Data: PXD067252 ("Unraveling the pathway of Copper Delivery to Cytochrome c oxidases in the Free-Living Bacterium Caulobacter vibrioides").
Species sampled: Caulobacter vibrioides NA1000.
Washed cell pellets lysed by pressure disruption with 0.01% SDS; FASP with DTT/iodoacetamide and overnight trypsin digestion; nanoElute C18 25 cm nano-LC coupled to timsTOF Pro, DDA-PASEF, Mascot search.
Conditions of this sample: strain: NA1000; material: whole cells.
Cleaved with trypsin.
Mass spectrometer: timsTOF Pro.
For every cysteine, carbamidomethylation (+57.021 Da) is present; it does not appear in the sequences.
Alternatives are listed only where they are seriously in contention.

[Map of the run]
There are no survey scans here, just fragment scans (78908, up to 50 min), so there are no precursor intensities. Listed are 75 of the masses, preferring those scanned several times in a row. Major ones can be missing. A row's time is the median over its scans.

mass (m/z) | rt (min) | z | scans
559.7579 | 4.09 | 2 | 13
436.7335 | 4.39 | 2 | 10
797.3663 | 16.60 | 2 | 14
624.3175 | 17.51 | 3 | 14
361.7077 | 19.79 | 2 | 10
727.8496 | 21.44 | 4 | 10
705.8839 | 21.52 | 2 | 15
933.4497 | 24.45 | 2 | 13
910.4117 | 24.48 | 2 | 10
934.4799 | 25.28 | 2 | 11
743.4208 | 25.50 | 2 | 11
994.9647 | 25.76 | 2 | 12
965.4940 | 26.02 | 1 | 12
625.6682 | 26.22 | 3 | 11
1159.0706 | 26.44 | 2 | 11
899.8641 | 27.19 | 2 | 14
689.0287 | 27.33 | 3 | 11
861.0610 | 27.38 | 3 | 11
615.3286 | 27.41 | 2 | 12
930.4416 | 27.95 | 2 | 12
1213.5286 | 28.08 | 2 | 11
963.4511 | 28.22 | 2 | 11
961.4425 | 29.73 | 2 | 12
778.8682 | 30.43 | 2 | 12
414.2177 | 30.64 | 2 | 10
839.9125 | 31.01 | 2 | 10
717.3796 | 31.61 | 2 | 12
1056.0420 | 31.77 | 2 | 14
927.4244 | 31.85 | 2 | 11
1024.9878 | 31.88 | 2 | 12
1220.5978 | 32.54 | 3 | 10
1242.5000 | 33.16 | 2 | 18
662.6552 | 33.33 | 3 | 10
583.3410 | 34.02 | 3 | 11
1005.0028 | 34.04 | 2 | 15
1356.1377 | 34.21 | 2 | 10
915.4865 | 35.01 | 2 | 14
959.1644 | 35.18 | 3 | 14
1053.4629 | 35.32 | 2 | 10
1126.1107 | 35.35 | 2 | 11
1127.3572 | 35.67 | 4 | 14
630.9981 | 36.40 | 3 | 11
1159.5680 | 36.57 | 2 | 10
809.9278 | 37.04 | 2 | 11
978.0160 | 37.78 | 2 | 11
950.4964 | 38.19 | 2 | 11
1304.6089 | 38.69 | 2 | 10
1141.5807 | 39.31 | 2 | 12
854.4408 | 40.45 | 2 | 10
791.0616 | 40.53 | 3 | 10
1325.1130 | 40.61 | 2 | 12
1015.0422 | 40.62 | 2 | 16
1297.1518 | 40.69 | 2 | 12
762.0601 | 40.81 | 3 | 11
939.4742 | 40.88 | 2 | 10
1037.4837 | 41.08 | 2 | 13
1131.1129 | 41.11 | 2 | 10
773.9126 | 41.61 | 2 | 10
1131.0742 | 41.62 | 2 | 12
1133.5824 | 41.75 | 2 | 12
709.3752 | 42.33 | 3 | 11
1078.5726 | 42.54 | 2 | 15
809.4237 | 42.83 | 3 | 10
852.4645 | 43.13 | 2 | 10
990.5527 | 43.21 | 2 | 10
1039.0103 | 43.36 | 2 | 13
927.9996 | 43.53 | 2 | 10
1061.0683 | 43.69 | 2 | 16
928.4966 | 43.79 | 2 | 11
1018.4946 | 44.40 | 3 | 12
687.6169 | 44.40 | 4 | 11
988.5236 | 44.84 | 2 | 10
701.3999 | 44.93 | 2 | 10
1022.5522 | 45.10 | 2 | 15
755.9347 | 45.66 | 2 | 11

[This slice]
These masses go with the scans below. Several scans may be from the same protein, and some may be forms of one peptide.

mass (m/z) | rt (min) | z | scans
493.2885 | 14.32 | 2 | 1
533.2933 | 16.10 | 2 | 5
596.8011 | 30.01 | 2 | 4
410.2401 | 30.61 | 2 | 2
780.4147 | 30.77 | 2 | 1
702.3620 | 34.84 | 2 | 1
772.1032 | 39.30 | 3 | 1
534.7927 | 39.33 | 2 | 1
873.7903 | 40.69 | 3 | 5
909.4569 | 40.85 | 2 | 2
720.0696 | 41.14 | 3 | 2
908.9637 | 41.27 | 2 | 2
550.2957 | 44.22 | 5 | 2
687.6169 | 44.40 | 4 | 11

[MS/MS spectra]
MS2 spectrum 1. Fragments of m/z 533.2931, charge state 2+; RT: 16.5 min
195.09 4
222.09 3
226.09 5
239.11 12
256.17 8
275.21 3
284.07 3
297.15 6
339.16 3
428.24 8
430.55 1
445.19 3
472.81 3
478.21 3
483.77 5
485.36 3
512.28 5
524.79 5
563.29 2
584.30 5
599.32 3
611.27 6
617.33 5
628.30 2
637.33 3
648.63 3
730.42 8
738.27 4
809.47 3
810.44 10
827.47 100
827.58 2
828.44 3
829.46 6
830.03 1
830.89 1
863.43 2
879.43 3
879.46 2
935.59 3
Peak labels: 617.33 is y5, 730.42 is y6, 827.47 is y7, 239.11 is b2, 599.32 is y5-H2O, 809.47 is y7-H2O, 810.44 is y7-NH3
Putative IDs:
* THPLNQSLR | 99%

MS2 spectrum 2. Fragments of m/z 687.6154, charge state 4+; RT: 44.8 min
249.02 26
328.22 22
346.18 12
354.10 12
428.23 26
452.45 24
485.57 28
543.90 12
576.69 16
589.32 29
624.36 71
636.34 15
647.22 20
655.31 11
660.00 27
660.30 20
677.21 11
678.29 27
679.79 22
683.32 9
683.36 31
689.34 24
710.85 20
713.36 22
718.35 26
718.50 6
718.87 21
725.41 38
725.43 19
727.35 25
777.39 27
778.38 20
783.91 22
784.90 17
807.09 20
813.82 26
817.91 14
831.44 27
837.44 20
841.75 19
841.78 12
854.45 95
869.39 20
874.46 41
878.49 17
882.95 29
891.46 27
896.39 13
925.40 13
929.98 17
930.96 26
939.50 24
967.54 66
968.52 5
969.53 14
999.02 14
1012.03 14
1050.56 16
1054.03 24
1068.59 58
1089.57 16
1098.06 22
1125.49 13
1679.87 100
Peak labels: 624.36 is y6, 725.41 is y7, 854.45 is y8, 967.54 is y9, 1068.59 is y10, 807.09 is y23^3, 727.35 is b14^2, 1679.87 is b16, 1012.03 is b19^2, 1098.06 is b21^2, 1050.56 is y10-H2O, 778.38 is b8-H2O, 718.35 is b14-H2O^2, 831.44 is b16-H2O^2, 1054.03 is b20-NH3^2, 1089.57 is b21-NH3^2, 683.36 is prec-NH3^4, 328.22 is int. TII
Putative IDs:
* KVTGSDAHDRVDATIITLETAVHAAR | 90%

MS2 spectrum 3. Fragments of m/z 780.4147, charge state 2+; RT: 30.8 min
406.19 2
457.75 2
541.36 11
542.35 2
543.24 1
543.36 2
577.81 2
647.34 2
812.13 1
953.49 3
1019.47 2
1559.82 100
Peak labels: 541.36 is y4, 577.81 is y11^2, 406.19 is b3, 647.34 is b6, 1019.47 is b10, 953.49 is y9-NH3, 1559.82 is prec
Putative IDs:
* YIEALGAGEDPIRR | 60%
* other | 40%

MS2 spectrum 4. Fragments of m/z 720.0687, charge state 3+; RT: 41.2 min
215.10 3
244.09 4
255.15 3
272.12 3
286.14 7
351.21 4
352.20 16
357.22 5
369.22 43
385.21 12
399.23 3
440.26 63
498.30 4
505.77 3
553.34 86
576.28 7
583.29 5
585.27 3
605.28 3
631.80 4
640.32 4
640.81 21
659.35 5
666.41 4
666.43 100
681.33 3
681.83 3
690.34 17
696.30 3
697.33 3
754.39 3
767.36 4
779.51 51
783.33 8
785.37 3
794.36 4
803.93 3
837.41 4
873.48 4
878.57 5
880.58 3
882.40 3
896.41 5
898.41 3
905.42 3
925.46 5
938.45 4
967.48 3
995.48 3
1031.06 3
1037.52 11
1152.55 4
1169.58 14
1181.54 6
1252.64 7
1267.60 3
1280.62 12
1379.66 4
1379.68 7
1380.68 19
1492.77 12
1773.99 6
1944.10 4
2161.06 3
Peak labels: 369.22 is y3, 440.26 is y4, 553.34 is y5, 666.43 is y6, 779.51 is y7, 878.57 is y8, 1773.99 is y16, 1944.10 is y18, 215.10 is b2, 286.14 is b3, 385.21 is b4, 498.30 is b5, 837.41 is b8, 1037.52 is b10, 1152.55 is b11, 1280.62 is b12, 640.81 is b12^2, 1379.68 is b13, 690.34 is b13^2, 1492.77 is b14, 255.15 is y2-NH3, 351.21 is y3-H2O, 352.20 is y3-NH3, 631.80 is b12-H2O^2, 681.33 is b13-H2O^2, 681.83 is b13-NH3^2, 357.22 is a4, 244.09 is int. DQ
Putative IDs:
* VDAVISHN[Deamidated]SIDQVILIAPPR | 95%

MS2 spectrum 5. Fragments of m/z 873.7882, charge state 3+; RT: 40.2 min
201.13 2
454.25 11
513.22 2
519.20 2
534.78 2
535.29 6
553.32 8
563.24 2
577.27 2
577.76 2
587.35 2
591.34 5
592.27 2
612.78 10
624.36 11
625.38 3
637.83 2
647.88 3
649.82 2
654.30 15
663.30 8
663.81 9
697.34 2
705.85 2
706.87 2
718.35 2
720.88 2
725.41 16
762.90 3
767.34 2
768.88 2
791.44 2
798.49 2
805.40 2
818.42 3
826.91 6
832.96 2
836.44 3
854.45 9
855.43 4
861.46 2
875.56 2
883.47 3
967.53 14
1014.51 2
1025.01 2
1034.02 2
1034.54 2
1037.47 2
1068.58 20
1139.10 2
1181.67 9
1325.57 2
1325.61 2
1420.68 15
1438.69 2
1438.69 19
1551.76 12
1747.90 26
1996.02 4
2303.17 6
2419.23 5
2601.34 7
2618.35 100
Relative to scan 2, this peptide measures about 128.09 Da lighter. Recurring here: scan 2's y6, y7, y8, y9 and y10. Moved by the same mass, divided by the ion's charge: that scan's b14^2 to 663.30 (b13^2 here), b16 to 1551.76 (b15 here), b21^2 to 1034.02 (b20^2 here).
Peak labels: 454.25 is y4, 553.32 is y5, 624.36 is y6, 725.41 is y7, 854.45 is y8, 967.53 is y9, 1068.58 is y10, 534.78 is y10^2, 1181.67 is y11, 591.34 is y11^2, 647.88 is y12^2, 791.44 is y15^2, 2419.23 is y23, 201.13 is b2, 577.27 is b11^2, 612.78 is b12^2, 1325.61 is b13, 663.30 is b13^2, 1438.69 is b14, 1551.76 is b15, 826.91 is b16^2, 883.47 is b17^2, 1996.02 is b19, 1034.02 is b20^2, 2303.17 is b22, 836.44 is y8-H2O, 654.30 is b13-H2O^2, 1420.68 is b14-H2O, 818.42 is b16-NH3^2, 1747.90 is b17-H2O, 1025.01 is b20-H2O^2, 663.81 is b13^2 isotope
Putative IDs:
* VTGSDAHDRVDATIITLETAVHAAR | 99%

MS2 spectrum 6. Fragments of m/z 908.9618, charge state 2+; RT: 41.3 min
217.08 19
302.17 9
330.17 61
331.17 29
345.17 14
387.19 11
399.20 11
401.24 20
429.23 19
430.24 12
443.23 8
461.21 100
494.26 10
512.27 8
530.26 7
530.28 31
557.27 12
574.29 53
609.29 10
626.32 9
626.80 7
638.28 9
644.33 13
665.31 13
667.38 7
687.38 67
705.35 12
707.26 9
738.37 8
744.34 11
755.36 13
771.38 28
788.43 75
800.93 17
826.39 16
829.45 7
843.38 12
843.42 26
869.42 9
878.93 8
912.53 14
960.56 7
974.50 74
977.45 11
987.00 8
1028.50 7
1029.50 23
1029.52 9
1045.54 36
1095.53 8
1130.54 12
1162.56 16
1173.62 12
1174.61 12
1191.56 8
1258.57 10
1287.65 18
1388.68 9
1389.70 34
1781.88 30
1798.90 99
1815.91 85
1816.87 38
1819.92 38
Peak labels: 461.21 is y4, 574.29 is y5, 687.38 is y6, 788.43 is y7, 974.50 is y8, 1045.54 is y9, 1173.62 is y10, 1287.65 is y11, 1388.68 is y12, 800.93 is y14^2, 217.08 is b2, 330.17 is b3, 429.23 is b4, 530.28 is b5, 644.33 is b6, 843.42 is b8, 1029.50 is b9, 1130.54 is b10, 557.27 is y5-NH3, 1028.50 is y9-NH3, 512.27 is b5-H2O, 626.32 is b6-H2O, 755.36 is b7-NH3, 826.39 is b8-NH3, 302.17 is a3, 401.24 is a4, 443.23 is int. VTNQ
Putative IDs:
* TDLVTNQAWTLIDNGR | 99%

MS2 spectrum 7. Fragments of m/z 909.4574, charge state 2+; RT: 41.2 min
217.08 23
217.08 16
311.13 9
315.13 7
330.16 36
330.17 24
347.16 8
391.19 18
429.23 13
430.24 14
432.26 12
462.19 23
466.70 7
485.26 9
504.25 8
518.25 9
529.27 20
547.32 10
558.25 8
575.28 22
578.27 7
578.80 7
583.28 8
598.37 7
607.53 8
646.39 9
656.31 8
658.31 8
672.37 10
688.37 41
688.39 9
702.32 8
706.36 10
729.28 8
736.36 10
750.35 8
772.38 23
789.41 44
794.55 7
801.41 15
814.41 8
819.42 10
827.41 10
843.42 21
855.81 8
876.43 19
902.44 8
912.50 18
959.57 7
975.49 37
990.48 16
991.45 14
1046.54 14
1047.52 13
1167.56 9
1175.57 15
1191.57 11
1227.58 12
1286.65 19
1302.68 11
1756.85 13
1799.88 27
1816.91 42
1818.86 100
Against scan 6, this peptide measures about 0.99 Da heavier. The peaks in common include that scan's b2, b3, b4 and b8. Moved by the same mass: that scan's y4 to 462.19, y5 to 575.28, y6 to 688.37, y7 to 789.41, y8 to 975.49.
Peak labels: 462.19 is y4, 575.28 is y5, 688.37 is y6, 789.41 is y7, 975.49 is y8, 1046.54 is y9, 801.41 is y14^2, 217.08 is b2, 330.16 is b3, 429.23 is b4, 772.38 is b7, 843.42 is b8, 558.25 is y5-NH3, 578.80 is y10-H2O^2, 736.36 is y13-NH3^2
Putative IDs:
* TDLVTNQAWTLIDN[Deamidated]GR | 85%
* other | 15%

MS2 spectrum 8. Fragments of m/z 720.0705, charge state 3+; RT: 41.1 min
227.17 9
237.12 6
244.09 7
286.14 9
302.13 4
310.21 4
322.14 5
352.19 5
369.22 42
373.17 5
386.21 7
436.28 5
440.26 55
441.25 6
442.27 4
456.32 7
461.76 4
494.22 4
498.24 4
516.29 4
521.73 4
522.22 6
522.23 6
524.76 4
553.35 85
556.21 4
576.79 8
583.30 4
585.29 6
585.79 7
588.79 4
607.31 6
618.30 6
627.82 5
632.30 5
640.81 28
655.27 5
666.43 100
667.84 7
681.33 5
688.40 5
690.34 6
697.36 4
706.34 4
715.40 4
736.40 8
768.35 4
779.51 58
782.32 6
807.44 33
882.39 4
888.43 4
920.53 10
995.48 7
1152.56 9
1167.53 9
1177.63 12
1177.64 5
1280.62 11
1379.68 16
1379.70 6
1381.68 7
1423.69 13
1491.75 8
Same precursor as scan 4 and at about the same time. The peaks in common include that scan's b12^2, b13, b13^2, y3, y4, y5, y6 and y7.
Peak labels: 369.22 is y3, 440.26 is y4, 553.35 is y5, 666.43 is y6, 779.51 is y7, 286.14 is b3, 1152.56 is b11, 576.79 is b11^2, 1280.62 is b12, 640.81 is b12^2, 1379.68 is b13, 690.34 is b13^2, 352.19 is y3-NH3, 632.30 is b12-NH3^2, 681.33 is b13-H2O^2, 227.17 is int. IL
Putative IDs:
* VDAVISHN[Deamidated]SIDQVILIAPPR | 80%
* other | 20%

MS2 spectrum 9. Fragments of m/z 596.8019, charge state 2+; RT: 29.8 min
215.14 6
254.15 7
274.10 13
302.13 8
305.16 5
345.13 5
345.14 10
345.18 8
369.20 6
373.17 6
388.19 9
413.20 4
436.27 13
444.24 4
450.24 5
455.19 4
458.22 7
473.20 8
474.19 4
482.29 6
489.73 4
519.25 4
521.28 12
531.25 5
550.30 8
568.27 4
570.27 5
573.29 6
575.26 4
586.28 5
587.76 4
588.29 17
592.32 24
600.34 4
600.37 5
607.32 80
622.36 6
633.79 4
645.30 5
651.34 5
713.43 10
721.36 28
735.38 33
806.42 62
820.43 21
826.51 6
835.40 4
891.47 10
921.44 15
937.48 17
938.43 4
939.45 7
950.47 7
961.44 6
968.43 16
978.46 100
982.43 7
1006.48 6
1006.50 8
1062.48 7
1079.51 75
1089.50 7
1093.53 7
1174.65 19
Peak labels: 550.30 is y4, 607.32 is y5, 735.38 is y6, 806.42 is y7, 921.44 is y8, 978.46 is y9, 1079.51 is y10, 215.14 is b2, 586.28 is b6, 305.16 is y2-NH3, 961.44 is y9-NH3, 1062.48 is y10-NH3, 531.25 is y10-H2O^2, 254.15 is b3-H2O, 568.27 is b6-H2O, 588.29 is prec-NH3^2, 274.10 is int. TGD, 345.14 is int. TGDA
Putative IDs:
* ITGDAQGDLFR | 99%
Probably co-isolated: VSDAVEAAFQR [z=2] - 302.13 is b3, 450.24 is y3, 521.28 is y4, 592.32 is y5, 721.36 is y6, 820.43 is y7, 891.47 is y8, 1006.50 is y9, 1093.53 is y10

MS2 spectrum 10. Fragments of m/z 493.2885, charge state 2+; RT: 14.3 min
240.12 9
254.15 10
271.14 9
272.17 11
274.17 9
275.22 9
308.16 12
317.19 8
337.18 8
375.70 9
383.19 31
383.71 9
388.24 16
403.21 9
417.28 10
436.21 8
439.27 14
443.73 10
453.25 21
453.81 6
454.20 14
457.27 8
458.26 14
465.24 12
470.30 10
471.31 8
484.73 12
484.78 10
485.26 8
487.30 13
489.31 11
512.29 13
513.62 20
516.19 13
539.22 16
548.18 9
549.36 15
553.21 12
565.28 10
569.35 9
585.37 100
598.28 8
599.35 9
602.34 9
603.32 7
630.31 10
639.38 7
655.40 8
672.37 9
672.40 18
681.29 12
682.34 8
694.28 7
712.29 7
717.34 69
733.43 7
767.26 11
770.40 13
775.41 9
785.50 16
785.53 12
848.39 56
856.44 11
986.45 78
Peak labels: 417.28 is y4, 585.37 is y6, 672.40 is y7, 785.50 is y8, 383.19 is b4-H2O, 484.78 is prec-NH3^2
Putative IDs:
* EALSPAAAKK | 90%

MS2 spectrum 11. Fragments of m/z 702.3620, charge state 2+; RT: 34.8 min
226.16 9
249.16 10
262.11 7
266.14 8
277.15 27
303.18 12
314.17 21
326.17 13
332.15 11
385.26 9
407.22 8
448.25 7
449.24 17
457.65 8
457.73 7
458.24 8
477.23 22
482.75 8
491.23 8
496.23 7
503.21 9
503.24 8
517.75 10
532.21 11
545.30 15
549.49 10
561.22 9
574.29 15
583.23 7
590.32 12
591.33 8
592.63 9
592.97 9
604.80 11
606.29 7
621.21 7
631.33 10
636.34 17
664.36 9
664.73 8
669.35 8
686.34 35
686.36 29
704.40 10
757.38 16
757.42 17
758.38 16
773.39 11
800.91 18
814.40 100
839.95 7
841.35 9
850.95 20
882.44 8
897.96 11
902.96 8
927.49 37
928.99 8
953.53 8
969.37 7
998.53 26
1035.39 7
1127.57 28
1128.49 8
Peak labels: 385.26 is y3, 686.34 is y6, 757.38 is y7, 814.40 is y8, 927.49 is y9, 998.53 is y10, 1127.57 is y11, 277.15 is b2, 477.23 is b4, 590.32 is b5, 249.16 is a2, 326.17 is int. DPI
Putative IDs:
* YIEALGAGEDPIR | 99%

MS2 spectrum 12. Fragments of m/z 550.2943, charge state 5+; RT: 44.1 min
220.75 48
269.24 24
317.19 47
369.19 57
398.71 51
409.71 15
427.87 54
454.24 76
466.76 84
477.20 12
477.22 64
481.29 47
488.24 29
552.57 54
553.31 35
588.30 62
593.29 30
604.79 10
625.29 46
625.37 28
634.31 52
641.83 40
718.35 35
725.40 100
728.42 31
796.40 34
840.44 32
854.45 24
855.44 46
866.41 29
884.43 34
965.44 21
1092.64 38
Against scan 5, this peptide measures about 128.09 Da heavier. The peaks in common include scan 5's y4, y5, y7 and y8.
Peak labels: 317.19 is y3, 454.24 is y4, 553.31 is y5, 725.40 is y7, 854.45 is y8, 588.30 is b6, 796.40 is b8, 398.71 is b8^2, 427.87 is b12^3, 840.44 is b16^2, 718.35 is b14-H2O^2
Putative IDs:
* KVTGSDAHDRVDATIITLETAVHAAR | 90%

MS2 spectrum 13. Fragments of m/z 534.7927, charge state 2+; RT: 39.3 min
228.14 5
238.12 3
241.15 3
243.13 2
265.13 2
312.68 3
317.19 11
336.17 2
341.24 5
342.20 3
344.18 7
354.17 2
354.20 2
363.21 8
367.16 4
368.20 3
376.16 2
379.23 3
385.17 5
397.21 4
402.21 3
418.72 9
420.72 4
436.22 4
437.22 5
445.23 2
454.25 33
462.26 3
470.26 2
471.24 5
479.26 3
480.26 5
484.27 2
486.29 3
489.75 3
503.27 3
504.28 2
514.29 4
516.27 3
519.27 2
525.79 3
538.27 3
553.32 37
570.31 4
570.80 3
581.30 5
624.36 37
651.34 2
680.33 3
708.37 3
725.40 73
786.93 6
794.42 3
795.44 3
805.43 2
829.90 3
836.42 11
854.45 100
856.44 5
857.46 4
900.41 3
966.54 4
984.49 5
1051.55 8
Against scan 5, this peptide measures about 1550.77 Da lighter. Shared peaks include scan 5's y4, y5, y6, y7 and y8.
Peak labels: 317.19 is y3, 454.25 is y4, 553.32 is y5, 624.36 is y6, 312.68 is y6^2, 725.40 is y7, 363.21 is y7^2, 854.45 is y8, 484.27 is y9^2, 344.18 is b3, 445.23 is b4, 516.27 is b5, 437.22 is y4-NH3, 708.37 is y7-NH3, 354.20 is y7-H2O^2, 836.42 is y8-H2O, 418.72 is y8-H2O^2, 805.43 is b8-H2O, 525.79 is prec-H2O^2, 243.13 is int. LE
Putative IDs:
* TLETAVHAAR | 99%

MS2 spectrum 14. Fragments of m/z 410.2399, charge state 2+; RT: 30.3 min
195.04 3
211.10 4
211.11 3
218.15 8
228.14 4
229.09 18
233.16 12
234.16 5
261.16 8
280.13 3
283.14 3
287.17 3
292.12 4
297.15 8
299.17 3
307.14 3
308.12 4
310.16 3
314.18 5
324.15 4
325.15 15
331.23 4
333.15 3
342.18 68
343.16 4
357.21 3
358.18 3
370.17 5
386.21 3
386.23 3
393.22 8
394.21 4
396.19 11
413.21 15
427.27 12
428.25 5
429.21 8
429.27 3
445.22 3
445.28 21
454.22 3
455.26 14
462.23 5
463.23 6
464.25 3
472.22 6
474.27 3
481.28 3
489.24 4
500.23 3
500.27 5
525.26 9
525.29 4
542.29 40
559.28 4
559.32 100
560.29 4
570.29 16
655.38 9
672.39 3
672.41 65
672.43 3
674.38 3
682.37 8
Peak labels: 218.15 is y2, 331.23 is y3, 445.28 is y4, 559.32 is y5, 672.41 is y6, 261.16 is b2, 489.24 is b4, 427.27 is y4-H2O, 428.25 is y4-NH3, 542.29 is y5-NH3, 655.38 is y6-NH3, 358.18 is b3-NH3, 472.22 is b4-NH3, 233.16 is a2, 299.17 is int. NIA, 342.18 is int. LNN, 413.21 is int. NNIA, 455.26 is int. LNNI
Putative IDs:
* FLNNIAK | 99%

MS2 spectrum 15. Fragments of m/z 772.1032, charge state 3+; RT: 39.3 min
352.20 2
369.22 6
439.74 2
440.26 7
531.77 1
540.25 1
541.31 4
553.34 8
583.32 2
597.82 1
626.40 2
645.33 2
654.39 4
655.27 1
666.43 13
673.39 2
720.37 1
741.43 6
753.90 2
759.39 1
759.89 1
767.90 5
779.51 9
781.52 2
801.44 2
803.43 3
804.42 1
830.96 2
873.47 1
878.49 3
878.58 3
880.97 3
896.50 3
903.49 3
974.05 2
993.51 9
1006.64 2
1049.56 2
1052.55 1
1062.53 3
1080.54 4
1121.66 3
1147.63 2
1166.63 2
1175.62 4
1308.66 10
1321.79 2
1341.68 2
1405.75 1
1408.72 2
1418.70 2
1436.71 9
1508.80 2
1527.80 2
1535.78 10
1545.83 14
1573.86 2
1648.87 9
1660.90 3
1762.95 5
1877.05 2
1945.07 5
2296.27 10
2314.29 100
Compared with scan 4, the neutral mass is about 156.10 Da heavier. Recurring here: scan 4's y3, y4, y5, y6, y7 and y8. Moved by the same mass: that scan's b4 to 541.31 (b5 here), b5 to 654.39 (b6 here), b8 to 993.51 (b9 here), b11 to 1308.66 (b12 here), b12 to 1436.71 (b13 here).
Peak labels: 369.22 is y3, 440.26 is y4, 553.34 is y5, 666.43 is y6, 779.51 is y7, 878.58 is y8, 1006.64 is y9, 1121.66 is y10, 1321.79 is y12, 1573.86 is y14, 1660.90 is y15, 830.96 is y15^2, 541.31 is b5, 654.39 is b6, 741.43 is b7, 878.49 is b8, 439.74 is b8^2, 993.51 is b9, 1080.54 is b10, 1308.66 is b12, 1436.71 is b13, 1535.78 is b14, 1648.87 is b15, 352.20 is y3-NH3, 1062.53 is b10-H2O, 531.77 is b10-H2O^2, 1175.62 is b11-H2O, 1418.70 is b13-H2O, 759.39 is b14-H2O^2, 759.89 is b14-NH3^2, 626.40 is a6, 1052.55 is a10, 1408.72 is a13, 2314.29 is prec
Putative IDs:
* RVDAVISHN[Deamidated]SIDQVILIAPPR | 99%

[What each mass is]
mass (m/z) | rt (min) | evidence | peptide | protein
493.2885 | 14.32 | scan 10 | EALSPAAAKK | Host cell attachment protein (A0A0H3CAZ2)
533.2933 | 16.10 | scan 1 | THPLNQSLR | Tetratricopeptide repeat-containing 2OG-Fe(II) oxygenase (A0A0H3CAZ9)
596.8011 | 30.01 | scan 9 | ITGDAQGDLFR | Tetratricopeptide repeat-containing 2OG-Fe(II) oxygenase (A0A0H3CAZ9)
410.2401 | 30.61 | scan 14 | FLNNIAK | Host cell attachment protein (A0A0H3CAZ2)
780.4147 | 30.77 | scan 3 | YIEALGAGEDPIRR (uncertain) | Tetratricopeptide repeat-containing 2OG-Fe(II) oxygenase (A0A0H3CAZ9), if the peptide is right
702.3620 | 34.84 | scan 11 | YIEALGAGEDPIR | Tetratricopeptide repeat-containing 2OG-Fe(II) oxygenase (A0A0H3CAZ9)
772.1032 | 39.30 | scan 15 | RVDAVISHN[Deamidated]SIDQVILIAPPR | Host cell attachment protein (A0A0H3CAZ2)
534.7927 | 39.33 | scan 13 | TLETAVHAAR | Host cell attachment protein (A0A0H3CAZ2)
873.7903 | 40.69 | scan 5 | VTGSDAHDRVDATIITLETAVHAAR | Host cell attachment protein (A0A0H3CAZ2)
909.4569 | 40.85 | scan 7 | TDLVTNQAWTLIDN[Deamidated]GR | Tetratricopeptide repeat-containing 2OG-Fe(II) oxygenase (A0A0H3CAZ9)
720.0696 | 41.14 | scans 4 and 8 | VDAVISHN[Deamidated]SIDQVILIAPPR | Host cell attachment protein (A0A0H3CAZ2)
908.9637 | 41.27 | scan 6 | TDLVTNQAWTLIDNGR | Tetratricopeptide repeat-containing 2OG-Fe(II) oxygenase (A0A0H3CAZ9)
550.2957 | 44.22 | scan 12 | KVTGSDAHDRVDATIITLETAVHAAR | Host cell attachment protein (A0A0H3CAZ2)
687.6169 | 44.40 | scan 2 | KVTGSDAHDRVDATIITLETAVHAAR | Host cell attachment protein (A0A0H3CAZ2)

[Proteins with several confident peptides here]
- Scans 1, 6, 7, 9 and 11: 4 peptides of Tetratricopeptide repeat-containing 2OG-Fe(II) oxygenase (CCNA_02909, A0A0H3CAZ9). These scans cover residues 2-17, 287-297, 336-344 and 374-386 of its 497 residues. Scan 3 may belong here too.
- Scans 2, 4, 5, 10, 12, 13, 14 and 15: 7 peptides of Host cell attachment protein (CCNA_02604, A0A0H3CAZ2). These scans cover residues 65-92 and 99-133 of its 138 residues. Scan 8 may belong here too.